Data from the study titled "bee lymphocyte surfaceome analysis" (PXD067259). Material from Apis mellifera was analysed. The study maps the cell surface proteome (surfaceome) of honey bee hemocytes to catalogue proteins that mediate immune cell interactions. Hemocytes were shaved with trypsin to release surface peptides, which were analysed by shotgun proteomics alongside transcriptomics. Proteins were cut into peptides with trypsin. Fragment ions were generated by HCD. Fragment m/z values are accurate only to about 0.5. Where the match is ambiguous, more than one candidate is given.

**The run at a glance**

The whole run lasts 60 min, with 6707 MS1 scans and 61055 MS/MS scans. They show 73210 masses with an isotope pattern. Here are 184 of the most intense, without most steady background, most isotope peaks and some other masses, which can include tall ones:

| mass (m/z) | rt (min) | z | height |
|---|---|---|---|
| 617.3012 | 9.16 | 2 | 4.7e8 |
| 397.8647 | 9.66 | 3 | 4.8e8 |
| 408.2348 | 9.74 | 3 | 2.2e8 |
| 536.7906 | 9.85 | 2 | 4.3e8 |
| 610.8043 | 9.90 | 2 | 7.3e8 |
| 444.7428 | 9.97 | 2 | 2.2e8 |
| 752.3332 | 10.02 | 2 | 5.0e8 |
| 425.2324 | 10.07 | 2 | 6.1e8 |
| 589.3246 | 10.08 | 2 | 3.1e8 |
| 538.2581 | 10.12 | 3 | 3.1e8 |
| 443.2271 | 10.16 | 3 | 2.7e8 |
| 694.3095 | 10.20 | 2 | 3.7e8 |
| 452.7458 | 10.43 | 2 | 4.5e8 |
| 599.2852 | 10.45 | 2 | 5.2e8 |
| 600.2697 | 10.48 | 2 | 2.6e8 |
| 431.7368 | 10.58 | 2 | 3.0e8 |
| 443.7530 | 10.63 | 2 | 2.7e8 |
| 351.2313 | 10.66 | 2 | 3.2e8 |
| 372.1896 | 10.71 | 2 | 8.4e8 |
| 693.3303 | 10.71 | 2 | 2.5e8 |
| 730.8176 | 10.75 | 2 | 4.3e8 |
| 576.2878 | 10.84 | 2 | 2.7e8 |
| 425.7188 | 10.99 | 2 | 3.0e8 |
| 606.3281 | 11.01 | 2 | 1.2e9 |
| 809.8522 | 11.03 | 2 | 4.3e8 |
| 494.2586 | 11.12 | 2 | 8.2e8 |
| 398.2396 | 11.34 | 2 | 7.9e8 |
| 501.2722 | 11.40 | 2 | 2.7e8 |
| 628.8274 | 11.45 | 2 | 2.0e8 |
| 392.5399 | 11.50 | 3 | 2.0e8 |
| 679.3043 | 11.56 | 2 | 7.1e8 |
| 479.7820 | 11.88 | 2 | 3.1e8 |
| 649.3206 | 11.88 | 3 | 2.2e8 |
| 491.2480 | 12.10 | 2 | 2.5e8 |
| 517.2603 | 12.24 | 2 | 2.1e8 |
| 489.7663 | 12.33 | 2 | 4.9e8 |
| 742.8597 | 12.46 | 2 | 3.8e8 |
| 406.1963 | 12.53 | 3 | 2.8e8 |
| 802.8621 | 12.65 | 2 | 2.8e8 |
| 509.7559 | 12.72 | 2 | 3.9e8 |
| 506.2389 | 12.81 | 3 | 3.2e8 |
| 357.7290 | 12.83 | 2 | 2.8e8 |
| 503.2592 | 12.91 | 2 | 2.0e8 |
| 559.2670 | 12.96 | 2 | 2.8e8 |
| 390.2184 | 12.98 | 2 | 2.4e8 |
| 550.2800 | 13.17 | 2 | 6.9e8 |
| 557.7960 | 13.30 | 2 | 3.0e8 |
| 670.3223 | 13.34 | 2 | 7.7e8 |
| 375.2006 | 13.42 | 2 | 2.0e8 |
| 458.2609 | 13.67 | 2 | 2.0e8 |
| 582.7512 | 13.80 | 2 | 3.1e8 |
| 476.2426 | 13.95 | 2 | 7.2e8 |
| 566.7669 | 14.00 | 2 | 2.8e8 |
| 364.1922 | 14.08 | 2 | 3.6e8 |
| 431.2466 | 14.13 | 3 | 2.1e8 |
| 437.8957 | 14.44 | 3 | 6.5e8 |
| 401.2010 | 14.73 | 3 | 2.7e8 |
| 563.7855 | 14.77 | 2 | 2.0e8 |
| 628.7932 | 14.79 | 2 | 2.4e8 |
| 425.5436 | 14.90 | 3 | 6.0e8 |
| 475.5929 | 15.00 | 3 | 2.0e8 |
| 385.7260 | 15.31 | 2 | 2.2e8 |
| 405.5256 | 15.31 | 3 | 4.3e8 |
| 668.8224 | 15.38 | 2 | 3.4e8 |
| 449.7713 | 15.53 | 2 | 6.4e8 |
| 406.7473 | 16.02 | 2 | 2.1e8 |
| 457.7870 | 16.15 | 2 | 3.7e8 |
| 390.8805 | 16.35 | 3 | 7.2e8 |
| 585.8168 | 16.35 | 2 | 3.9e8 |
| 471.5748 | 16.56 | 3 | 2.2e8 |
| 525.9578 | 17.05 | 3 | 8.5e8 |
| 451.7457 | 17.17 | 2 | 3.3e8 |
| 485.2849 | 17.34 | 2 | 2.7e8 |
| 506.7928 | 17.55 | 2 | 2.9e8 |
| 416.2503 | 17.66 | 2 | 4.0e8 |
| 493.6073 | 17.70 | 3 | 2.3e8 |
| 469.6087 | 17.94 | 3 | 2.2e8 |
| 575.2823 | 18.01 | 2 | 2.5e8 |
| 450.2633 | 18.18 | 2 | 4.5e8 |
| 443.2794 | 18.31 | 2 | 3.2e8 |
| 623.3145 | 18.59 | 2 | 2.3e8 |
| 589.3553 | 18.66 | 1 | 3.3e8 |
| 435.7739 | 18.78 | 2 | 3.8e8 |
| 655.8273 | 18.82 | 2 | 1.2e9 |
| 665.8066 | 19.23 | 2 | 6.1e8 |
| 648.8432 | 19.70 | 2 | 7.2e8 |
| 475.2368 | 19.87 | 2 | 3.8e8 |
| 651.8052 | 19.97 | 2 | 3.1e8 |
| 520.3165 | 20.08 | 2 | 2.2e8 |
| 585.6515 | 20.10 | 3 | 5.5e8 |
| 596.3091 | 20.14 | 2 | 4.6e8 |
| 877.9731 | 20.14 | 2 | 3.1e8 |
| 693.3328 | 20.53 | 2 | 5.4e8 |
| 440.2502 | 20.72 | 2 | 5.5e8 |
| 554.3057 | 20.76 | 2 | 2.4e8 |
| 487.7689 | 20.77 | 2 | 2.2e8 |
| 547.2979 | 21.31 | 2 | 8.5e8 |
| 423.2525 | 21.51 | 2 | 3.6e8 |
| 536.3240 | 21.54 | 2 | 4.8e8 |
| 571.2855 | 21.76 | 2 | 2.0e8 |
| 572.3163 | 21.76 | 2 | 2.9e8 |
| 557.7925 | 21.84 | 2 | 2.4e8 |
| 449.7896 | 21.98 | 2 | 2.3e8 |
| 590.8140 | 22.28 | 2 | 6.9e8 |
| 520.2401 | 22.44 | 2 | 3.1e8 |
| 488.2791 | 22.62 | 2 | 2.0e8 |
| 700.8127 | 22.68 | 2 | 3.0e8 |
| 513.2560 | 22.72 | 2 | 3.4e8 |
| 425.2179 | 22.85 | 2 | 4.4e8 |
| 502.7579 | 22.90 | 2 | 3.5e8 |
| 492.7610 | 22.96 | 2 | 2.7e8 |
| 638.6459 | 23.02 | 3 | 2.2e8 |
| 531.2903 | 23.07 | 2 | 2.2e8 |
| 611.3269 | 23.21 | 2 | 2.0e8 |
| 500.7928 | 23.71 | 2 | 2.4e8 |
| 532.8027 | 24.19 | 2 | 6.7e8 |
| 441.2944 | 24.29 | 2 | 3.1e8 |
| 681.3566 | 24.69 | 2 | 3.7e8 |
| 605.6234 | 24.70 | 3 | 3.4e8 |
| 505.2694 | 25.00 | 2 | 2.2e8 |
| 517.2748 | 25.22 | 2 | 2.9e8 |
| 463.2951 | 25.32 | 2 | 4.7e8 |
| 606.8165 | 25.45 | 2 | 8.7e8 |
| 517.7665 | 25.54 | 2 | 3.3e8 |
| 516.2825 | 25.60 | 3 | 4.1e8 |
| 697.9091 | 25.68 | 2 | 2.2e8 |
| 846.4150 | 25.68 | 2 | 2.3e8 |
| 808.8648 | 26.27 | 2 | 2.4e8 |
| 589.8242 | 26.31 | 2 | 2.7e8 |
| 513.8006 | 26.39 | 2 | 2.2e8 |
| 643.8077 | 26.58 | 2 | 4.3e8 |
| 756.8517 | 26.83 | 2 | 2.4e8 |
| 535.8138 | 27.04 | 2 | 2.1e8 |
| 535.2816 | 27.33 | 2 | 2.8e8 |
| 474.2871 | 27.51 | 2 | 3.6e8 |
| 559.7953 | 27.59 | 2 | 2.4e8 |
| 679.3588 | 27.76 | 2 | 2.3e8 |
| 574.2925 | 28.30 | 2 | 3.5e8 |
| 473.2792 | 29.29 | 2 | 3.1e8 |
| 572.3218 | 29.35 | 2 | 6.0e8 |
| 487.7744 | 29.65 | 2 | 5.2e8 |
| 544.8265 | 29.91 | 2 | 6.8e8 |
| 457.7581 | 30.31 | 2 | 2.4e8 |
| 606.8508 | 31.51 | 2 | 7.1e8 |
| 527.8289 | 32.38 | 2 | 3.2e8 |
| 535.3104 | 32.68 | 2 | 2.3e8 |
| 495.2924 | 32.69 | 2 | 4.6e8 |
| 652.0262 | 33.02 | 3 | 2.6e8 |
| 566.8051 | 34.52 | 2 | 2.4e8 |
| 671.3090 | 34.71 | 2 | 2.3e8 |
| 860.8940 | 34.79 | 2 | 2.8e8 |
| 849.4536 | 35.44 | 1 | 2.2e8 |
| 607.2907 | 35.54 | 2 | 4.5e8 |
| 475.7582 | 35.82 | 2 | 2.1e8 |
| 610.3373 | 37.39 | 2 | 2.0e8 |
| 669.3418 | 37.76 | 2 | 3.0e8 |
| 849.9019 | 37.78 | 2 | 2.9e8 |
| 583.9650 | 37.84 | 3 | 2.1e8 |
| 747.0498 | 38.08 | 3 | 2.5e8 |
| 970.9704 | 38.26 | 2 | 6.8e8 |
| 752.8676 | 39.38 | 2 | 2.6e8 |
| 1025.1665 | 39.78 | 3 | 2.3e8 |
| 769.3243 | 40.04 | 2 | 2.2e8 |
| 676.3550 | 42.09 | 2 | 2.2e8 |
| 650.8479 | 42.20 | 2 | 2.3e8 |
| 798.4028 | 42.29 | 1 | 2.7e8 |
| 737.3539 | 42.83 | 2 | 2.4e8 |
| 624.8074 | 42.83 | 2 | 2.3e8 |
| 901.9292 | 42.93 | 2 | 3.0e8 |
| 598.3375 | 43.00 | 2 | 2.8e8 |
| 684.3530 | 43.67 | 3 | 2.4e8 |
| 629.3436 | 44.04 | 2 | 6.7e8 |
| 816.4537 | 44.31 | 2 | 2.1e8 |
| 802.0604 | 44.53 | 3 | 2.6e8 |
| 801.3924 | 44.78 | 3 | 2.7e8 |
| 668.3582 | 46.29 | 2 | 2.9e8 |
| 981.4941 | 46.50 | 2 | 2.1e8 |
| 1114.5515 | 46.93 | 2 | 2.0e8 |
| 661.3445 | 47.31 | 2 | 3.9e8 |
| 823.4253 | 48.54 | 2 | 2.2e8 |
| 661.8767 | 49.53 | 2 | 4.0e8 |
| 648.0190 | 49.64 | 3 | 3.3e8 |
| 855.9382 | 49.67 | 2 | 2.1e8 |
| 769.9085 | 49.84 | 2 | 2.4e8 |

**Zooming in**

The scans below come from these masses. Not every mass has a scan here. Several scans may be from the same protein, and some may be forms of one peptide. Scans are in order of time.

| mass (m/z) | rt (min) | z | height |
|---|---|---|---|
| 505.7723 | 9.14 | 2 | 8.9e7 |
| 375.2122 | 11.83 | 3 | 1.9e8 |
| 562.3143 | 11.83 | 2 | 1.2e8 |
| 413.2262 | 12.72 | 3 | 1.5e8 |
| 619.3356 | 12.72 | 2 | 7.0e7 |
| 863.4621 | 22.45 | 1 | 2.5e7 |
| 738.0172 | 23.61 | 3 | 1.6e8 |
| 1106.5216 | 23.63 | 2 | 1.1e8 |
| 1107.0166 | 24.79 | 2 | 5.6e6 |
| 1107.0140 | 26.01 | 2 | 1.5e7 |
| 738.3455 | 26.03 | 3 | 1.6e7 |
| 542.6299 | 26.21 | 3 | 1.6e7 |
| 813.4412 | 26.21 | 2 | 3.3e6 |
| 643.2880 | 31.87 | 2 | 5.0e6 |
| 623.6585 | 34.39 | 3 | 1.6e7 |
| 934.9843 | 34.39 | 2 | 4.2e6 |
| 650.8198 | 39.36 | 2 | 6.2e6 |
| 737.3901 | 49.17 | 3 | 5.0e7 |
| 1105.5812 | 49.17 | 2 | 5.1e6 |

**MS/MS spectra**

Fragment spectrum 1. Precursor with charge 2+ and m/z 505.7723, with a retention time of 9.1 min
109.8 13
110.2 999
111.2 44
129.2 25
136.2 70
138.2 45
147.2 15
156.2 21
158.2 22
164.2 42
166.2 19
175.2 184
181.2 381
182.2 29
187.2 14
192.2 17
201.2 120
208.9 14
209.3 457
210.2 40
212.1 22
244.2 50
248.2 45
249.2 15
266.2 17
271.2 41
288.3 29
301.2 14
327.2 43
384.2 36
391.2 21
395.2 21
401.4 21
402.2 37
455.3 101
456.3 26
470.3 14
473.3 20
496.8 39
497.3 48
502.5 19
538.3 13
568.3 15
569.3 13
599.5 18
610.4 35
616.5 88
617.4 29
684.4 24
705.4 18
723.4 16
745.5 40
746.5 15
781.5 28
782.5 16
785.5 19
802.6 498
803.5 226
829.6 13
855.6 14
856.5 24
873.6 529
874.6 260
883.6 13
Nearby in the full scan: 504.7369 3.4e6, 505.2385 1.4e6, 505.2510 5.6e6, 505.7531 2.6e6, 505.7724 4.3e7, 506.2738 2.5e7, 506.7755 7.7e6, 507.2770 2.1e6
Likeliest peptide: HAGENTIIR (confidence 99%)
Protein: Hexamerin 110 (Hex110, A0A7M6UMR7)
Annotation:
y8 873.6
y7 802.6
b2 209.3
a2 181.2
y8 isotope 874.6
y7 isotope 803.5
y1 175.2
y5 616.5
b3-H2O 248.2
y2-NH3 271.2
y6 745.5
b6 610.4
y2 288.3
y5 isotope 617.4
y8-NH3 856.5
y1-NH3 158.2
b4 395.2
y3 401.4
b7 723.4
y6 isotope 746.5

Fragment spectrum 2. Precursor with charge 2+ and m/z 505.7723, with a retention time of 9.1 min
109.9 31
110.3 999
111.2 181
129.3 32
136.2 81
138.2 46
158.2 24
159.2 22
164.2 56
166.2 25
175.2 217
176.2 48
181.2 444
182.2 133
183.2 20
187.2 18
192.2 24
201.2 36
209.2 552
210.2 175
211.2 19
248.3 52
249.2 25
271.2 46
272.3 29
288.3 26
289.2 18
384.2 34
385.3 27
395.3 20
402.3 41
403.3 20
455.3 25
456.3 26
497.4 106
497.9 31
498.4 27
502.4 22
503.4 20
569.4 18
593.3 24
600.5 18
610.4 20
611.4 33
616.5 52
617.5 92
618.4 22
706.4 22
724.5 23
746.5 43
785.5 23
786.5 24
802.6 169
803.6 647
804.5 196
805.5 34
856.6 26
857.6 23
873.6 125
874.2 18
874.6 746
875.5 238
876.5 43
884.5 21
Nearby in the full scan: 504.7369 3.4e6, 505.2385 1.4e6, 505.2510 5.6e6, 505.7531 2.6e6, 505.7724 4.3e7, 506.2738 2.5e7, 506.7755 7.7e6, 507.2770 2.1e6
Same precursor as scan 1 and at about the same time. Recurring here: scan 1's b2, b4, b6, y1, y2, y5, y7 and y8.
Likeliest peptide: HAGENTIIR (confidence 99%)
Protein: Hexamerin 110 (Hex110, A0A7M6UMR7)
Annotation:
b2 209.2
a2 181.2
y1 175.2
y7 802.6
y8 873.6
b3-H2O 248.3
y5 616.5
y2-NH3 271.2
y2 288.3
y8-NH3 856.6
y1-NH3 158.2
b6-NH3 593.3
y7-NH3 785.5
b7-NH3 706.4
y4 502.4
b4 395.3
b6 610.4

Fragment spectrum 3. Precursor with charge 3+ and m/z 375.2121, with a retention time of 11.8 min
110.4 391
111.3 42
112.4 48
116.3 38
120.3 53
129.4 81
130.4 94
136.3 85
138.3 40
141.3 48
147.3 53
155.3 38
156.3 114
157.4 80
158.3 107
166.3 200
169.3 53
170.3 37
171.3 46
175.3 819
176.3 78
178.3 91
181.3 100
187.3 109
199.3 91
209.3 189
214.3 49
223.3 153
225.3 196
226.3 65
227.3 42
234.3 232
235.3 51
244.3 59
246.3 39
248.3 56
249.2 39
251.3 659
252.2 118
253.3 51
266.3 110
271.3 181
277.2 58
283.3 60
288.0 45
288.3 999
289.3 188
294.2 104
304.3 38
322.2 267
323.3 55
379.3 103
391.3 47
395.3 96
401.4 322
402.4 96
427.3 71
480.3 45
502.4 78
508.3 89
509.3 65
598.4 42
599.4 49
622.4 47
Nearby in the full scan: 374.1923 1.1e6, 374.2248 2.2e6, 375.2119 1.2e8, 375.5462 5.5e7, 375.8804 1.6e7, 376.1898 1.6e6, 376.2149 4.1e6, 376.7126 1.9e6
Relative to scan 1, the neutral mass is about 113.08 Da heavier. Shared peaks include that scan's y1, y2 and y3. Moved by the same mass: that scan's b2 to 322.2 (b3 here), b4 to 508.3 (b5 here).
Likeliest peptide: LHAGENTIIR (confidence 99%)
Protein: Hexamerin 110 (Hex110, A0A7M6UMR7)
Annotation:
y2 288.3
y1 175.3
b2 251.3
Imm-H 110.4
y3 401.4
b3 322.2
y2-NH3 271.3
a2 223.3
a3 294.2
b4 379.3
y3 isotope 402.4
b5 508.3
y4 502.4
b6 622.4
b3-H2O 304.3

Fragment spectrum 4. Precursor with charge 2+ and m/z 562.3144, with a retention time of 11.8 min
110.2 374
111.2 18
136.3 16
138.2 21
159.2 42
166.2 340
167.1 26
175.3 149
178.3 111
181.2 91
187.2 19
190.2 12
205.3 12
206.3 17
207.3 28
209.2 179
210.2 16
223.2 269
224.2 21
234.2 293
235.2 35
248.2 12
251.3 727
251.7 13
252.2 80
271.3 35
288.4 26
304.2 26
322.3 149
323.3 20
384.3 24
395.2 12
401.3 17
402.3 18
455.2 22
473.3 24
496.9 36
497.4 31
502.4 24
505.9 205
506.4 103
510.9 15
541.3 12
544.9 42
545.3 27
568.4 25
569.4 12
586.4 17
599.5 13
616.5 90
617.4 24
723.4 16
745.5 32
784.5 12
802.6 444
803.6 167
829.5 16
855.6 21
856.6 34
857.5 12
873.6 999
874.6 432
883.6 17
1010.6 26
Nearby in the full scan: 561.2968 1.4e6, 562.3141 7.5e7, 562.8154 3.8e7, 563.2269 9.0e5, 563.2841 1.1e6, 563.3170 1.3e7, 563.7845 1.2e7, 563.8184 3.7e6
Same neutral mass as scan 3, in a different charge state and at about the same time. Recurring here: that scan's b2, b3, y1, y2 and y4.
Likeliest peptide: LHAGENTIIR (confidence 99%)
Protein: Hexamerin 110 (Hex110, A0A7M6UMR7)
Annotation:
y8 873.6
b2 251.3
y7 802.6
y8 isotope 874.6
Imm-H 110.2
b2-NH3 234.2
a2 223.2
y9^2+ 505.9
y7 isotope 803.6
b3 322.3
y1 175.3
y5 616.5
y9-H2O^2+ 496.9
y2-NH3 271.3
y8-NH3 856.6
y6 745.5
y2 288.4
y9 1010.6
b3-H2O 304.2
y4 502.4
y5 isotope 617.4
y3-NH3 384.3
y8-H2O 855.6
b7 723.4
y8-NH3 isotope 857.5

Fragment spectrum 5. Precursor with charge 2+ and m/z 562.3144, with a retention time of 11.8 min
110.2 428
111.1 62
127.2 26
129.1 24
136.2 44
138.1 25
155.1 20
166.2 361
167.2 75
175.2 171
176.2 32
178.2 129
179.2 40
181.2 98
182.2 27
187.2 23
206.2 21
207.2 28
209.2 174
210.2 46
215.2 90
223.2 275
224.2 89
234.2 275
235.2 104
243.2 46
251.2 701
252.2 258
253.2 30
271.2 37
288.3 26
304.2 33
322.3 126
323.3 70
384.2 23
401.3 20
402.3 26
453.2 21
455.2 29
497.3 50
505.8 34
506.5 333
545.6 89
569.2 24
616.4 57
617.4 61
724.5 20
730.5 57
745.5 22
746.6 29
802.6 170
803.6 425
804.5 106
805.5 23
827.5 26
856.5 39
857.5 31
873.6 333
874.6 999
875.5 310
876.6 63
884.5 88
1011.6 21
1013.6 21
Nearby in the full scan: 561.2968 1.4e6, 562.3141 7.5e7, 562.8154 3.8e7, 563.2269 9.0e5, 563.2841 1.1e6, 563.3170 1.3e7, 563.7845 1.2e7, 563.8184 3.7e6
Same precursor as scan 4 and at about the same time. Shared peaks include that scan's b2, b3, y1, y2, y5, y6, y7 and y8.
Likeliest peptide: LHAGENTIIR (confidence 99%)
Protein: Hexamerin 110 (Hex110, A0A7M6UMR7)
Annotation:
b2 251.2
Imm-H 110.2
y8 873.6
b2-NH3 234.2
a2 223.2
y1 175.2
y7 802.6
b3 322.3
y5 616.4
y8-NH3 856.5
y2-NH3 271.2
b3-H2O 304.2
y2 288.3
y6 745.5
y3 401.3

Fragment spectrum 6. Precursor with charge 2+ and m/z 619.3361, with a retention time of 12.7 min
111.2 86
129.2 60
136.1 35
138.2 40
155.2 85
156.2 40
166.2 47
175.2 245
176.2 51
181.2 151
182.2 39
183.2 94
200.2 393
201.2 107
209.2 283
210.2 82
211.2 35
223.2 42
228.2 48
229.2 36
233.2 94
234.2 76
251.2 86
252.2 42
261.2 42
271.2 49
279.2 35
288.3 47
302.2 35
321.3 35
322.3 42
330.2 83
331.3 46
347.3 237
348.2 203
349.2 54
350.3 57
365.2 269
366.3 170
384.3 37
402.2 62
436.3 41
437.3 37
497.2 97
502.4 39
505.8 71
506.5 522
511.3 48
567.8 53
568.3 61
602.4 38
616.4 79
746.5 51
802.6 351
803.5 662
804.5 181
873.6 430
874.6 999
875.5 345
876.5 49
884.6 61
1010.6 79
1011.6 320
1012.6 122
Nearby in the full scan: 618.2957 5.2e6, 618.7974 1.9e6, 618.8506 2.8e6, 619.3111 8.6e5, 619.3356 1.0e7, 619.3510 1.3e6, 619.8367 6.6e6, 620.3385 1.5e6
Compared with scan 3, the neutral mass is about 114.04 Da heavier. Recurring here: that scan's y1, y2 and y4. Moved by the same mass: that scan's b2 to 365.2 (b3 here), b3 to 436.3 (b4 here).
Likeliest peptide: NLHAGENTIIR (confidence 99%)
Protein: Hexamerin 110 (Hex110, A0A7M6UMR7)
Annotation:
y8 873.6
a2 200.2
y7 802.6
b3 365.2
y1 175.2
b3-H2O 347.3
y5 616.4
y9 1010.6
y9^2+ 505.8
y2-NH3 271.2
b2 228.2
y2 288.3
b4 436.3
y4 502.4
y3-NH3 384.3

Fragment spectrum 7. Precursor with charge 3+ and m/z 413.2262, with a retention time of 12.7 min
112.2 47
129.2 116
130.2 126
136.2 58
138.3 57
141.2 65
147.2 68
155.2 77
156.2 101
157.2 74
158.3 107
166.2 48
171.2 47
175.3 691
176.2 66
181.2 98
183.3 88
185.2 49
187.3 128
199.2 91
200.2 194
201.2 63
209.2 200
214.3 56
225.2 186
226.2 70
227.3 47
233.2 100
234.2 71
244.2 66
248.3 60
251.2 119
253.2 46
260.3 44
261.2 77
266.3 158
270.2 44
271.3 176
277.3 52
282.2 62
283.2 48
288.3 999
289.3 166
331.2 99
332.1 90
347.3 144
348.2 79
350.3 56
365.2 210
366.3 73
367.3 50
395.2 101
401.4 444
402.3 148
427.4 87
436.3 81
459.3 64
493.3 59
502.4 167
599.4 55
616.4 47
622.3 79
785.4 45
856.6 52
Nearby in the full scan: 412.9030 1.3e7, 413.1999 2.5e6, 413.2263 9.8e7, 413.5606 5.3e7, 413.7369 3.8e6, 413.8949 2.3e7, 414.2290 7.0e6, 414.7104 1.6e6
The same neutral mass as scan 6, in a different charge state and at about the same time. The peaks in common include scan 6's b3, b4, y1, y2, y4 and y5.
Likeliest peptide: NLHAGENTIIR (confidence 99%)
Protein: Hexamerin 110 (Hex110, A0A7M6UMR7)
Annotation:
y2 288.3
y1 175.3
y3 401.4
b3 365.2
a2 200.2
y2-NH3 271.3
y4 502.4
y3 isotope 402.3
b3-H2O 347.3
b3^2+ 183.3
b4 436.3
b6 622.3
b3 isotope 366.3
b5 493.3
y5-NH3 599.4
y5 616.4
y7-NH3 785.4
y2-H2O 270.2

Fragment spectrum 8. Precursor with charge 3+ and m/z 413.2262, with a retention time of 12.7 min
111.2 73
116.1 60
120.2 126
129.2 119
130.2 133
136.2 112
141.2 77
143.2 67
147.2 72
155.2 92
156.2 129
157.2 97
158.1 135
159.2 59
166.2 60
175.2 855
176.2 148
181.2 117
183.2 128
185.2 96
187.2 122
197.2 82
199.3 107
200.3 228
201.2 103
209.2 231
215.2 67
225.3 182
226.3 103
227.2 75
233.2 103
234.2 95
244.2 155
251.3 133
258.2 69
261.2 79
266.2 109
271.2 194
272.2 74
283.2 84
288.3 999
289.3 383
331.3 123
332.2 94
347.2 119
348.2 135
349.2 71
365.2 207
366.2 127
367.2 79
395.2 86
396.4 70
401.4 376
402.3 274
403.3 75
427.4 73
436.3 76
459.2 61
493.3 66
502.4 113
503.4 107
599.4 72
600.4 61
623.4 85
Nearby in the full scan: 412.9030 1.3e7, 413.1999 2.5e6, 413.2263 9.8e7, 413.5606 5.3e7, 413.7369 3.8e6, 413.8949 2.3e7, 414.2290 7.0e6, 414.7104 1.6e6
The same precursor as scan 7 and at about the same time. Recurring here: that scan's b3, b3^2+, b4, b5, y1, y2, y3 and y4.
Likeliest peptide: NLHAGENTIIR (confidence 99%)
Protein: Hexamerin 110 (Hex110, A0A7M6UMR7)
Annotation:
y2 288.3
y1 175.2
y3 401.4
a2 200.3
b3 365.2
y2-NH3 271.2
y1-NH3 158.1
b3-NH3 348.2
b3^2+ 183.2
b3-H2O 347.2
y4 502.4
b4 436.3
b5 493.3

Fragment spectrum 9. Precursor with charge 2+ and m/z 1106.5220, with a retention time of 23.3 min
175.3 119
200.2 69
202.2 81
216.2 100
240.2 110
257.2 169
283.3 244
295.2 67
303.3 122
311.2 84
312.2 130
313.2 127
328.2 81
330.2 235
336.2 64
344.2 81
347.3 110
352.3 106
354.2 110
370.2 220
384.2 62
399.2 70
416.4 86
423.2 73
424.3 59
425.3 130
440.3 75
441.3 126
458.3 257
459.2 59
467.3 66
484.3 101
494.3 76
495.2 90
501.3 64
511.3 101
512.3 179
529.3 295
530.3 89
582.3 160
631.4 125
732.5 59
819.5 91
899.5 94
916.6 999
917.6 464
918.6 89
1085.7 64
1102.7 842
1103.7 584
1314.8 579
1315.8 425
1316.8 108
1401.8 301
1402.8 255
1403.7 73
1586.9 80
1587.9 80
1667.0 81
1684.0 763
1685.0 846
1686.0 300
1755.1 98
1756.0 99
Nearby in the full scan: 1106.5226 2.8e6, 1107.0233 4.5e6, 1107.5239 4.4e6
Likeliest peptide: NSQQAPGQSPDWPSTSQIQR (confidence 99%)
Protein: Hexamerin 110 (Hex110, A0A7M6UMR7)
Annotation:
y8 916.6
y15 isotope 1685.0
y9 1102.7
y15 1684.0
y9 isotope 1103.7
y11 1314.8
y8 isotope 917.6
y11 isotope 1315.8
y12 1401.8
b5 529.3
b4 458.3
y12 isotope 1402.8
b3 330.2
b5-NH3 512.3
b3-H2O 312.2
b4-NH3 441.3
y5 631.4
y2 303.3
y1 175.3
b5-H2O 511.3
y16 isotope 1756.0
y16 1755.1
y8-NH3 899.5
y7 819.5
b5 isotope 530.3
y3 416.4
y15-NH3 1667.0
b2 202.2
y14 isotope 1587.9
y14 1586.9
b4-H2O 440.3
y3-NH3 399.2
y9-NH3 1085.7
a5 501.3
b4 isotope 459.2
y6 732.5

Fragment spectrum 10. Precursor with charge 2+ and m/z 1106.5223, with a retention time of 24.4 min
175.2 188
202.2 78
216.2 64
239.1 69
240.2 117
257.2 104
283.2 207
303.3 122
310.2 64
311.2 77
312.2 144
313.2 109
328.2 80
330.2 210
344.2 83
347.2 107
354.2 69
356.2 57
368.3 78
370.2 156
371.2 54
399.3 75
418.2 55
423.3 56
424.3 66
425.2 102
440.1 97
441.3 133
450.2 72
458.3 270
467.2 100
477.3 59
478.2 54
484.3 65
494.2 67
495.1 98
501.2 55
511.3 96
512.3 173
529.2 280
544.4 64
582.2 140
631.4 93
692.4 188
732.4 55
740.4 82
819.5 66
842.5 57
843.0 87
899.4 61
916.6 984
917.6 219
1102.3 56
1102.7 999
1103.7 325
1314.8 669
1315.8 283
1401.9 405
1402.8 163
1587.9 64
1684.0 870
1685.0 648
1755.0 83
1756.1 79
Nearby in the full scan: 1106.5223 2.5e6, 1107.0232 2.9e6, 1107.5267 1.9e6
The same precursor as scan 9. Shared peaks include scan 9's y6, y7, y8, y9, y11, y12, y15 and y16.
Likeliest peptide: NSQQAPGQSPDWPSTSQIQR (confidence 99%)
Protein: Hexamerin 110 (Hex110, A0A7M6UMR7)
Annotation:
y9 1102.7
y8 916.6
y15 1684.0
y11 1314.8
y15 isotope 1685.0
y12 1401.9
y9 isotope 1103.7
y11 isotope 1315.8
b5 529.2
b4 458.3
y8 isotope 917.6
b3 330.2
y1 175.2
y12-H2O^2+ 692.4
b5-NH3 512.3
y12 isotope 1402.8
b3-H2O 312.2
b4-NH3 441.3
y2 303.3
b4-H2O 440.1
b5-H2O 511.3
y5 631.4
y16 1755.0
y16 isotope 1756.1
b2 202.2
y3-NH3 399.3
y7 819.5
y4 544.4
y8-NH3 899.4
y15^2+ 842.5
a5 501.2
y6 732.4

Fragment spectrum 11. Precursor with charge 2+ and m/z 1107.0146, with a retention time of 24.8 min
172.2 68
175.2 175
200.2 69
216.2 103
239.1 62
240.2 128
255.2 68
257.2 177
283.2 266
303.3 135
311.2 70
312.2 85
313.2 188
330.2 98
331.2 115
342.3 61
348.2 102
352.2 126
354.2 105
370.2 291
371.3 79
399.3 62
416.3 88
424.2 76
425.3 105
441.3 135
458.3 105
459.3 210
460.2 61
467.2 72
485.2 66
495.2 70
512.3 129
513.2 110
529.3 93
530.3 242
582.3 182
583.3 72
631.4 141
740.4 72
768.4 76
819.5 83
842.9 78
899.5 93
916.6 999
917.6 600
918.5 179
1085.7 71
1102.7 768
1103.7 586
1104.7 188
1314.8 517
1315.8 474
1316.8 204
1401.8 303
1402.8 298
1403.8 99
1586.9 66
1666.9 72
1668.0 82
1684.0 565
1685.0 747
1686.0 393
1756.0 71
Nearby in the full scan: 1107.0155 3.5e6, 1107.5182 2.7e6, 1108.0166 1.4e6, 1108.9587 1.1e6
Likeliest peptide: N[Deamidated]SQQAPGQSPDWPSTSQIQR (confidence 45%); alternatively NSQQ[Deamidated]APGQSPDWPSTSQIQR (confidence 35%); alternatively NSQ[Deamidated]QAPGQSPDWPSTSQIQR (confidence 10%)
Protein: Hexamerin 110 (Hex110, A0A7M6UMR7)
Annotation for the first candidate:
y8 916.6
y9 1102.7
y8 isotope 917.6
y9 isotope 1103.7
y15 1684.0
y11 1314.8
y11 isotope 1315.8
y12 1401.8
y12 isotope 1402.8
b5 530.3
b4 459.3
b3-H2O 313.2
y1 or a2 175.2
y5 631.4
y2 or a3 303.3
b4-H2O 441.3
b5-H2O 512.3
b3 331.2
b9 899.5
y3 416.3
y7 819.5
y15-NH3 isotope 1668.0
y15-NH3 1666.9
y9-NH3 1085.7
y14 1586.9
y3-NH3 399.3
b4 isotope 460.2

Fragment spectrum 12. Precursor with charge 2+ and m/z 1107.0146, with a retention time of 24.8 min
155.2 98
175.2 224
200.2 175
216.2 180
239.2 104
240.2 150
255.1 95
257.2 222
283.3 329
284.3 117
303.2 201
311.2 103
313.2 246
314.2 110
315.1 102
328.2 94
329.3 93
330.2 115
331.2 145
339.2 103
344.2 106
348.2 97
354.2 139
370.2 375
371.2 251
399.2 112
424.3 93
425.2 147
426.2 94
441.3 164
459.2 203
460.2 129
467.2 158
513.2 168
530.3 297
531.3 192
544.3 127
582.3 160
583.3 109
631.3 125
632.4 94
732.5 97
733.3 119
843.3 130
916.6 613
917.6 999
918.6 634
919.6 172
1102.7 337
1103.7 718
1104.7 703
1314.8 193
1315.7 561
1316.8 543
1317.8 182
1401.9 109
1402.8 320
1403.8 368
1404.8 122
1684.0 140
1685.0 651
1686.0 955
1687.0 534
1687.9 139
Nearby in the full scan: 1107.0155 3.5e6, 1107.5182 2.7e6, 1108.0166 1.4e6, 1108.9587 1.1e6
Against scan 10, this peptide measures about 0.98 Da heavier. Shared peaks include scan 10's y4, y6, y8, y9, y11, y12 and y15.
Likeliest peptide: N[Deamidated]SQQAPGQSPDWPSTSQIQR (confidence 80%); alternatively NSQ[Deamidated]QAPGQSPDWPSTSQIQR (confidence 15%)
Protein: Hexamerin 110 (Hex110, A0A7M6UMR7)
Annotation for the first candidate:
y8 916.6
y9 1102.7
b5 530.3
b3-H2O 313.2
y1 or a2 175.2
b4 459.2
a3 or y2 303.2
y11 1314.8
b5-NH3 513.2
b4-H2O 441.3
b3 331.2
y15 1684.0
y4 544.3
y3-NH3 399.2
y12 1401.9
y6 732.5

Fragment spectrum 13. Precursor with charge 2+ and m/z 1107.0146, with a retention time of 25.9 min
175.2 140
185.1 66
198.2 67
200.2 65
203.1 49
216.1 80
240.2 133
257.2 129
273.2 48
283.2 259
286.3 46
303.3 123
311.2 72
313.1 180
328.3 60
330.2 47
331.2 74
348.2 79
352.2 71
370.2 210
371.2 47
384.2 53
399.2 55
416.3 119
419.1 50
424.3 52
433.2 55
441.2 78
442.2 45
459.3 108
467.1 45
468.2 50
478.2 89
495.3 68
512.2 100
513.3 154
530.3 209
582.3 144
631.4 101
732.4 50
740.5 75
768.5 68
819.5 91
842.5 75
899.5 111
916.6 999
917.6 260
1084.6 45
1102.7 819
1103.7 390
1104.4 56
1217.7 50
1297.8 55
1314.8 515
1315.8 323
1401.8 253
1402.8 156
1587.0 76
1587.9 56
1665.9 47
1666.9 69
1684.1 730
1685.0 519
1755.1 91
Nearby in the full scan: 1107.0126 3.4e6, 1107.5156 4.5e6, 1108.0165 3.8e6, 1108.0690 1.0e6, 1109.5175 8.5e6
Against scan 10, the neutral mass is about 0.98 Da heavier. Recurring here: that scan's y7, y8, y9, y11, y12, y15, y15^2+ and y16.
Likeliest peptide: N[Deamidated]SQQAPGQSPDWPSTSQIQR (confidence 90%)
Protein: Hexamerin 110 (Hex110, A0A7M6UMR7)
Annotation:
y8 916.6
y9 1102.7
y15 1684.1
y15 isotope 1685.0
y11 1314.8
y9 isotope 1103.7
y11 isotope 1315.8
y8 isotope 917.6
y12 1401.8
b5 530.3
b3-H2O 313.1
y12 isotope 1402.8
b5-NH3 513.3
y1 175.2
y2 303.3
y3 416.3
b9 899.5
b4 459.3
y5 631.4
b5-H2O 512.2
y16 1755.1
y7 819.5
b4-H2O 441.2
y14 1587.0
y15^2+ 842.5
b3 331.2
y15-NH3 1666.9
b2-H2O 185.1
y14 isotope 1587.9
y6 732.4
y10 1217.7
b2 203.1
y15-H2O 1665.9
y2-NH3 286.3
y9-H2O 1084.6

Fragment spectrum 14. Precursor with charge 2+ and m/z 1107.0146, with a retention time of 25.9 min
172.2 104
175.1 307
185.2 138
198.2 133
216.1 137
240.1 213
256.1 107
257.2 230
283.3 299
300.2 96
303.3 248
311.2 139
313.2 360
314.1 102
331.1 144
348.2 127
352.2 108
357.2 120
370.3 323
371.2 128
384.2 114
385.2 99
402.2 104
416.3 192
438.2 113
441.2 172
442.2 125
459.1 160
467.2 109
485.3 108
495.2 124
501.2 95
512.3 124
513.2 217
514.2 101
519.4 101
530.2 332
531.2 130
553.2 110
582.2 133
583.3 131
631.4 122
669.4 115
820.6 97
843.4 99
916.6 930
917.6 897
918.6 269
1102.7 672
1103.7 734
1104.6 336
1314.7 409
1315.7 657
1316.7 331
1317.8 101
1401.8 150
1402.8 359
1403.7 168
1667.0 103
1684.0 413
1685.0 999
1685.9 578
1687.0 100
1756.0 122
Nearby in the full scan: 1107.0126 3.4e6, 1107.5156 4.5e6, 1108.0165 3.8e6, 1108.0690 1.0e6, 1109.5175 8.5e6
Same precursor as scan 13 and at about the same time. The peaks in common include scan 13's y2, y3, y5, y8, y9, y11, y12 and y15.
Likeliest peptide: N[Deamidated]SQQAPGQSPDWPSTSQIQR (confidence 85%); alternatively NSQ[Deamidated]QAPGQSPDWPSTSQIQR (confidence 10%)
Protein: Hexamerin 110 (Hex110, A0A7M6UMR7)
Annotation for the first candidate:
y8 916.6
y9 1102.7
y15 1684.0
y11 1314.7
b3-H2O 313.2
b5 530.2
y1 or a2 175.1
y2 303.3
b5-NH3 513.2
y3 416.3
b4-H2O 441.2
b4 459.1
y12 1401.8
b3 331.1
b2-H2O 185.2
b5 isotope 531.2
b5-H2O 512.3
y5 631.4
b5-NH3 isotope 514.2

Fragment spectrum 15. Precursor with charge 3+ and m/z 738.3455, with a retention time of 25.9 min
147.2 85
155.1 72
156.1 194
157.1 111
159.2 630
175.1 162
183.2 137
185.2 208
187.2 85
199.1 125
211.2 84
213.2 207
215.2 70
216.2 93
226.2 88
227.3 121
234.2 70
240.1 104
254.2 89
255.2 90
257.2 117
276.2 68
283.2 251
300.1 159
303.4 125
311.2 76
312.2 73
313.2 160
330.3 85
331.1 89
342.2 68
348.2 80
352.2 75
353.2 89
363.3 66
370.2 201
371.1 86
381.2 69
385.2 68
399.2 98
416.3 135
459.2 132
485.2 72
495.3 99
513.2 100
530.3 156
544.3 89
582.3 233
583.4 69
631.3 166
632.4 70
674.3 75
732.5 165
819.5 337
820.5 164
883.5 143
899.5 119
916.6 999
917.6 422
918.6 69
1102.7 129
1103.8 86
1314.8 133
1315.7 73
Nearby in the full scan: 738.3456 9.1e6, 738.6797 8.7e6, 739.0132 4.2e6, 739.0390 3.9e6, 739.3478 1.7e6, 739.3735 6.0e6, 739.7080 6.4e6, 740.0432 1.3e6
Same neutral mass as scan 13, in a different charge state and at about the same time. Shared peaks include scan 13's y2, y3, y5, y6, y7, y8, y9 and y11.
Likeliest peptide: N[Deamidated]SQQAPGQSPDWPSTSQIQR (confidence 65%); alternatively NSQQ[Deamidated]APGQSPDWPSTSQIQR (confidence 20%); alternatively NSQ[Deamidated]QAPGQSPDWPSTSQIQR (confidence 10%)
Protein: Hexamerin 110 (Hex110, A0A7M6UMR7)
Annotation for the first candidate:
y8 916.6
Imm-W 159.2
y8 isotope 917.6
y7 819.5
b2-H2O 185.2
y5 631.3
y6 732.5
y7 isotope 820.5
y1 175.1
b3-H2O 313.2
b5 530.3
y3 416.3
y11 1314.8
b4 459.2
y9 1102.7
y2 303.4
b5-NH3 513.2
y3-NH3 399.2
y4 544.3
b3 331.1
y9 isotope 1103.8
y11 isotope 1315.7
y5 isotope 632.4

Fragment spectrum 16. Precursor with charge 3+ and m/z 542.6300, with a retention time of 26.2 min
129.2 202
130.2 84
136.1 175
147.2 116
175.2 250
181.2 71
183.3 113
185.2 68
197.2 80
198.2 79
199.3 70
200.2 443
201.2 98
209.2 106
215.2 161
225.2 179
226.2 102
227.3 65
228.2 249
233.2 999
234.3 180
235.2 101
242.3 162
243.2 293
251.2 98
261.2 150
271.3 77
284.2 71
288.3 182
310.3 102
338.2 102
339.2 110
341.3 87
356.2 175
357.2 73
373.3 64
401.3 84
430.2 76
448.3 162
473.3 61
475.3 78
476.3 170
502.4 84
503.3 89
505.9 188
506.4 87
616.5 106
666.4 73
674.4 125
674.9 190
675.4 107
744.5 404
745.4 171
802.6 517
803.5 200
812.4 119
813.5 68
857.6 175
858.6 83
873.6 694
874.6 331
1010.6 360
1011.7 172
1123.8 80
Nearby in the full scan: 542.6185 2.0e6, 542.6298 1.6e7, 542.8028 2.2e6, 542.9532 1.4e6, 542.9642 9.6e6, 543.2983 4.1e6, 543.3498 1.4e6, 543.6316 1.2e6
Relative to scan 6, the neutral mass is about 388.21 Da heavier. Recurring here: scan 6's y1, y2, y4, y7 and y8.
Likeliest peptide: FIQNLHAGENTIIR (confidence 99%)
Protein: Hexamerin 110 (Hex110, A0A7M6UMR7)
Annotation:
a2 233.2
y8 873.6
y7 802.6
y9 or b9 1010.6
y8 isotope 874.6
b2-H2O 243.2
y1 175.2
y7 isotope 803.5
b9^2+ or y9^2+ 505.9
y2 288.3
b2 261.2
y5 or b5 616.5
b4 503.3
y4 502.4
y3 401.3
y10 1123.8
a4 475.3
y2-NH3 271.3
y6^2+ 373.3

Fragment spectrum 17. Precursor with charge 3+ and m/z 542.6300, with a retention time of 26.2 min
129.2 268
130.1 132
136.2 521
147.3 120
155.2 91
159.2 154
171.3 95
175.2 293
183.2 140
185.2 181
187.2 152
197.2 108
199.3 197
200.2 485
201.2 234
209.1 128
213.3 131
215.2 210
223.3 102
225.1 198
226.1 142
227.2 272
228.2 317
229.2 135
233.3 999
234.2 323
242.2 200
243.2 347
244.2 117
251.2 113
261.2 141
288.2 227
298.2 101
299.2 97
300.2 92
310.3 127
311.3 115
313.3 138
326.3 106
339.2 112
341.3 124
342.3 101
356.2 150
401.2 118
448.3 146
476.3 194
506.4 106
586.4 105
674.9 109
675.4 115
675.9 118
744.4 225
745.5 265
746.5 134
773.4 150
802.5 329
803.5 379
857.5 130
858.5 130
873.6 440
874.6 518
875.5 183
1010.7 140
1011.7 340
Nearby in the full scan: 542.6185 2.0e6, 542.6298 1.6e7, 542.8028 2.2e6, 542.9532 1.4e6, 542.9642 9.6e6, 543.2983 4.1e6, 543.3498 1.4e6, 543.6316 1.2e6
The same precursor as scan 16 and at about the same time. Shared peaks include scan 16's b2, y1, y2, y7 and y8.
Likeliest peptide: FIQNLHAGENTIIR (confidence 99%)
Protein: Hexamerin 110 (Hex110, A0A7M6UMR7)
Annotation:
a2 233.3
y8 873.6
b2-H2O 243.2
y7 802.5
y1 175.2
y6 745.5
y2 288.2
b2 261.2
y9 or b9 1010.7
y6 isotope 746.5

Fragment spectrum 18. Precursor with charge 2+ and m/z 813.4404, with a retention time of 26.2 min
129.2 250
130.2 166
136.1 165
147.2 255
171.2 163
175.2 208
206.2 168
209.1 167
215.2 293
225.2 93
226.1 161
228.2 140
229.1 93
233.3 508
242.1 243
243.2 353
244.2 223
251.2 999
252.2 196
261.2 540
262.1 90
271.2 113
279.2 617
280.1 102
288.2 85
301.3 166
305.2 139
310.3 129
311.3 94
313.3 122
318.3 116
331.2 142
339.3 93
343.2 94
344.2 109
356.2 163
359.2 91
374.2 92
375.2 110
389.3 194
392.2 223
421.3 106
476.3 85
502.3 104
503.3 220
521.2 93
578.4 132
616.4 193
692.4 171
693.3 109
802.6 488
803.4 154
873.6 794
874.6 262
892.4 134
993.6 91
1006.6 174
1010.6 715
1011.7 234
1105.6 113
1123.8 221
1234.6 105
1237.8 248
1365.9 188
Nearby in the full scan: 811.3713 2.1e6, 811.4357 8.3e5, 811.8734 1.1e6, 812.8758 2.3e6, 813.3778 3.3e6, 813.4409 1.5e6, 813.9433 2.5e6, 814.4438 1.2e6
Same neutral mass as scan 16, in a different charge state and at about the same time. The peaks in common include scan 16's b2, b4, y1, y2, y4, y7, y8 and y10.
Likeliest peptide: FIQNLHAGENTIIR (confidence 99%)
Protein: Hexamerin 110 (Hex110, A0A7M6UMR7)
Annotation:
y8 873.6
y9 1010.6
b2 261.2
a2 233.3
y7 802.6
b2-H2O 243.2
y8 isotope 874.6
y11 1237.8
y9 isotope 1011.7
y10 1123.8
b4 503.3
y1 175.2
b3 389.3
b5 or y5 616.4
y12 1365.9
y7 isotope 803.4
y4 502.3
y9-NH3 or b9-NH3 993.6
y2 288.2

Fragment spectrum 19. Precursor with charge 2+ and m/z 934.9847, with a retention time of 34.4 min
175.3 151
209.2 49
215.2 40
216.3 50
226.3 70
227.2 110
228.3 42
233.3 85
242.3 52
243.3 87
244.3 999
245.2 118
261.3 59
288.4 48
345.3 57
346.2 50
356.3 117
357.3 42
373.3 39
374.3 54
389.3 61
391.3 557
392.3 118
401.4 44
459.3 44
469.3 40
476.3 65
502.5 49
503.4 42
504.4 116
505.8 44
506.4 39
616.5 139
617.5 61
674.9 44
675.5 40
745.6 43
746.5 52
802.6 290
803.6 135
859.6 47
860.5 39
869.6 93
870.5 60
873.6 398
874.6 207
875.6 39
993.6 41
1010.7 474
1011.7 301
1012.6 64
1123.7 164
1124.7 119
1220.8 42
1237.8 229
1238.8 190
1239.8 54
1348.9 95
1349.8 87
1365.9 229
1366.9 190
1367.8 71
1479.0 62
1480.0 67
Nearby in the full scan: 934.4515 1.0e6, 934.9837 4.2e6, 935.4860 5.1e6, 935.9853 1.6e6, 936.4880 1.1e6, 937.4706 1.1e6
Relative to scan 16, this peptide measures about 243.09 Da heavier. Recurring here: scan 16's y1, y2, y3, y4, y7, y8 and y10. Moved by the same mass: that scan's b2 to 504.4 (b4 here), b4 to 746.5 (b6 here).
Likeliest peptide: DQFIQNLHAGENTIIR (confidence 99%)
Protein: Hexamerin 110 (Hex110, A0A7M6UMR7)
Annotation:
b2 244.3
b3 391.3
y9 1010.7
y8 873.6
y9 isotope 1011.7
y7 802.6
y12 1365.9
y11 1237.8
y8 isotope 874.6
y12 isotope 1366.9
y11 isotope 1238.8
y10 1123.7
y1 175.3
y5 616.5
y7 isotope 803.6
b10 1124.7
b3 isotope 392.3
b4 504.4
b2-NH3 227.2
y12-NH3 1348.9
y12-NH3 isotope 1349.8
b2-H2O 226.3
y13 isotope 1480.0
a4 476.3
y13 1479.0
y5 isotope 617.5
b3-NH3 374.3
b6 746.5
a2 216.3
y4 502.5
y2 288.4
b7 859.6
y3 401.4
y9^2+ 505.8
y6 745.6
y11-NH3 1220.8
y9-NH3 993.6
b3-H2O 373.3

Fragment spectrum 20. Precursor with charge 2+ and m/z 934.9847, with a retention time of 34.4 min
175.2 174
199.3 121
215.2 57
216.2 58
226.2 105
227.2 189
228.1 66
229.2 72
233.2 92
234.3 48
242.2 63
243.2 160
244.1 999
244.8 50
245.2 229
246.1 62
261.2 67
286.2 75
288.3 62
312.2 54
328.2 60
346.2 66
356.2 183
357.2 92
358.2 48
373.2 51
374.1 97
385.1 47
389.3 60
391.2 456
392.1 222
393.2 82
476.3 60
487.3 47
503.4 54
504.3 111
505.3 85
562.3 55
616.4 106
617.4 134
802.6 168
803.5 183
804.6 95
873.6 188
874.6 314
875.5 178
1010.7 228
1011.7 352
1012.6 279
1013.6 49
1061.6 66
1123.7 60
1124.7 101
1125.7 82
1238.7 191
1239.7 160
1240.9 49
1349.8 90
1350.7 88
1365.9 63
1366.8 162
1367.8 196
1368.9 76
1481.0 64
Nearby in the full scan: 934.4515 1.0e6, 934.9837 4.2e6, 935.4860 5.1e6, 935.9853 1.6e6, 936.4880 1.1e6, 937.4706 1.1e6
Same precursor as scan 19 and at about the same time. Recurring here: scan 19's y1, y2, y5, y7, y8, y9, y10 and y12.
Likeliest peptide: DQFIQNLHAGENTIIR (confidence 99%)
Protein: Hexamerin 110 (Hex110, A0A7M6UMR7)
Annotation:
b2 244.1
b3 391.2
y9 1010.7
b12 1367.8
b2-NH3 227.2
y8 873.6
y1 175.2
y7 802.6
b4 504.3
y5 616.4
b2-H2O 226.2
b10 1124.7
b3-NH3 374.1
b12-H2O 1349.8
b10 isotope 1125.7
b12 isotope 1368.9
y12 1365.9
y2 288.3
y10 1123.7
a4 476.3
a2 216.2
y10^2+ 562.3
b3-H2O 373.2
b4-NH3 487.3

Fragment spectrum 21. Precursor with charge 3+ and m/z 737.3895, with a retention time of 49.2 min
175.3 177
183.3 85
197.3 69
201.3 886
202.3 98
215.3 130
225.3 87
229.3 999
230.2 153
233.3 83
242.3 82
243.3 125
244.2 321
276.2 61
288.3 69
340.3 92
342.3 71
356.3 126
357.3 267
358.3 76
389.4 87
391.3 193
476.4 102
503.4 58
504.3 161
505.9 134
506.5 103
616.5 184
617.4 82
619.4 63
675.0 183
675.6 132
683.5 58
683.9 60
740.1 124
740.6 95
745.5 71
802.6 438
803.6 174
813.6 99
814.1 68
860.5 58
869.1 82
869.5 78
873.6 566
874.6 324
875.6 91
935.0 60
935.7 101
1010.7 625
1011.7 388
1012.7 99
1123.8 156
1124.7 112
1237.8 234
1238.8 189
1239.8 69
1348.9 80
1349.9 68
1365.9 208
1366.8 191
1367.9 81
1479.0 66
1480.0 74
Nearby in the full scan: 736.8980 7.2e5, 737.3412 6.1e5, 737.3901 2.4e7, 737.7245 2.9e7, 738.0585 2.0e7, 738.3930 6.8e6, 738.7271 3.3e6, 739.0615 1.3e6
Against scan 19, this peptide measures about 341.19 Da heavier. Recurring here: that scan's y7, y8, y9, y9^2+, y10, y11, y12 and y13.
Likeliest peptide: VELDQFIQNLHAGENTIIR (confidence 99%)
Protein: Hexamerin 110 (Hex110, A0A7M6UMR7)
Annotation:
b2 229.3
a2 201.3
y9 1010.7
y8 873.6
y7 802.6
y9 isotope 1011.7
y8 isotope 874.6
y11 1237.8
y12 1365.9
y12 isotope 1366.8
y11 isotope 1238.8
y5 616.5
y1 175.3
y7 isotope 803.6
y10 1123.8
y9^2+ 505.9
y13^2+ 740.1
y10 isotope 1124.7
y14^2+ 813.6
y5 isotope 617.4
y12-NH3 1348.9
y13 isotope 1480.0
b3 342.3
y6 745.5
y2 288.3
y12-NH3 isotope 1349.9
y13 1479.0
y11^2+ 619.4
y16^2+ 935.0
y12^2+ 683.5

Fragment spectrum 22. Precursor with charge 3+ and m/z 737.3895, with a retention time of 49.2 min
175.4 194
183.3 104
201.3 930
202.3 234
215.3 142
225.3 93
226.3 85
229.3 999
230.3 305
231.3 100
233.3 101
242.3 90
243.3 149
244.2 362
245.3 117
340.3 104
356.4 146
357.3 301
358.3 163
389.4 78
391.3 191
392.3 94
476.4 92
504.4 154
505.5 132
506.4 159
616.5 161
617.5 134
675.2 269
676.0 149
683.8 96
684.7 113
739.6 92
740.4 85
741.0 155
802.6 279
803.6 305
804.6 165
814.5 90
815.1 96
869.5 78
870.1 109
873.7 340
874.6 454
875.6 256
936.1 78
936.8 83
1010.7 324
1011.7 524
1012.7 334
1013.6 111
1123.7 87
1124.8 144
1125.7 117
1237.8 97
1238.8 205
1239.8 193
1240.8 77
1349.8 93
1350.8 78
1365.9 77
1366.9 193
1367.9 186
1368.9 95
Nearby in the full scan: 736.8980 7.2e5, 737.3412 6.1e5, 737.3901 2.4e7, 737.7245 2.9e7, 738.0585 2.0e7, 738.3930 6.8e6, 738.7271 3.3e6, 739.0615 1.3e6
Same precursor as scan 21 and at about the same time. The peaks in common include that scan's y5, y7, y8, y9, y10, y11, y12 and y12^2+.
Likeliest peptide: VELDQFIQNLHAGENTIIR (confidence 99%)
Protein: Hexamerin 110 (Hex110, A0A7M6UMR7)
Annotation:
b2 229.3
a2 201.3
y8 873.7
y9 1010.7
y7 802.6
y1 175.4
y5 616.5
y11 1237.8
y12^2+ 683.8
y10 1123.7
y12 1365.9

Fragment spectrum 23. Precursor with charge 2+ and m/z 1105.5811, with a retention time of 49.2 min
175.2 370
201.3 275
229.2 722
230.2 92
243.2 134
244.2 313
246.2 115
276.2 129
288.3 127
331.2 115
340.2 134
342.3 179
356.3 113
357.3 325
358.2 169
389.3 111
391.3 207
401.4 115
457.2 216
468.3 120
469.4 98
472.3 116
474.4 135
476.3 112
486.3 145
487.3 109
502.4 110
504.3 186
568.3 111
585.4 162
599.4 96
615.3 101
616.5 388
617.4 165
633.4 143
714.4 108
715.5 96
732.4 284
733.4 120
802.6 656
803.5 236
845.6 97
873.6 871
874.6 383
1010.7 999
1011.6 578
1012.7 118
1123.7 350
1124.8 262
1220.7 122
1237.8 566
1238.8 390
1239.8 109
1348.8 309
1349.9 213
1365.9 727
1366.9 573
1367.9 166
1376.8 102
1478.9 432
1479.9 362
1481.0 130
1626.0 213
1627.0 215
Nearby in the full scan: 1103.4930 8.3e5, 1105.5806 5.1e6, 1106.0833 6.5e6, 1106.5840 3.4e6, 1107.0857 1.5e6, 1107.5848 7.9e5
Same neutral mass as scan 21, in a different charge state and at about the same time. The peaks in common include scan 21's y5, y7, y8, y9, y10, y11, y12 and y13.
Likeliest peptide: VELDQFIQNLHAGENTIIR (confidence 99%)
Protein: Hexamerin 110 (Hex110, A0A7M6UMR7)
Annotation:
y9 1010.7
y8 873.6
y12 1365.9
b2 229.2
y7 802.6
y9 isotope 1011.6
y12 isotope 1366.9
y11 1237.8
y13 1478.9
y11 isotope 1238.8
y5 616.5
y8 isotope 874.6
y1 175.2
y13 isotope 1479.9
y10 1123.7
y12-NH3 1348.8
b6 732.4
a2 201.3
y10 isotope 1124.8
y7 isotope 803.5
b4 457.2
y14 isotope 1627.0
y12-NH3 isotope 1349.9
y14 1626.0
b3 342.3
y5 isotope 617.4
b5 585.4
y2 288.3
y11-NH3 1220.7
b6 isotope 733.4
y3 401.4
b5-NH3 568.3
y4 502.4
b6-H2O 714.4
b7 845.6
y5-NH3 599.4

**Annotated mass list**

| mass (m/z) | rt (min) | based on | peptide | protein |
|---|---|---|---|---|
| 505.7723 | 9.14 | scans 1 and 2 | HAGENTIIR | Hex110 |
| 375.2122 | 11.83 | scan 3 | LHAGENTIIR | Hex110 |
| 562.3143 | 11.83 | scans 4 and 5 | LHAGENTIIR | Hex110 |
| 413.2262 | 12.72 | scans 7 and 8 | NLHAGENTIIR | Hex110 |
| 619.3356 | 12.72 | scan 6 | NLHAGENTIIR | Hex110 |
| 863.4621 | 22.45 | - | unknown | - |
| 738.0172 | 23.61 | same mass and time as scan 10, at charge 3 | NSQQAPGQSPDWPSTSQIQR | Hex110 |
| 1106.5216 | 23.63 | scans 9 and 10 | NSQQAPGQSPDWPSTSQIQR | Hex110 |
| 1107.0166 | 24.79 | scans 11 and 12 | N[Deamidated]SQQAPGQSPDWPSTSQIQR (site uncertain) | Hex110 |
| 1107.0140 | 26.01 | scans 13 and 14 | N[Deamidated]SQQAPGQSPDWPSTSQIQR | Hex110 |
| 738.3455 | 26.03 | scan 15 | N[Deamidated]SQQAPGQSPDWPSTSQIQR (site uncertain) | Hex110 |
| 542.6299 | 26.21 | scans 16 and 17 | FIQNLHAGENTIIR | Hex110 |
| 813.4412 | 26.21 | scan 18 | FIQNLHAGENTIIR | Hex110 |
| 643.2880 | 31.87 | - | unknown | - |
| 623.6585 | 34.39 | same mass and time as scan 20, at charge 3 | DQFIQNLHAGENTIIR | Hex110 |
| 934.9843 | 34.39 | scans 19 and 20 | DQFIQNLHAGENTIIR | Hex110 |
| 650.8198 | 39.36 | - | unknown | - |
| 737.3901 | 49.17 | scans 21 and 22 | VELDQFIQNLHAGENTIIR | Hex110 |
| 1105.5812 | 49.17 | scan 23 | VELDQFIQNLHAGENTIIR | Hex110 |

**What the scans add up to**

- Scans 1, 2, 3, 4, 5, 6, 7, 8, 9, 10, 11, 12, 13, 14, 15, 16, 17, 18, 19, 20, 21, 22 and 23: 7 peptides of Hexamerin 110 (Hex110, A0A7M6UMR7). These scans cover residues 560-598 of its 1010 residues.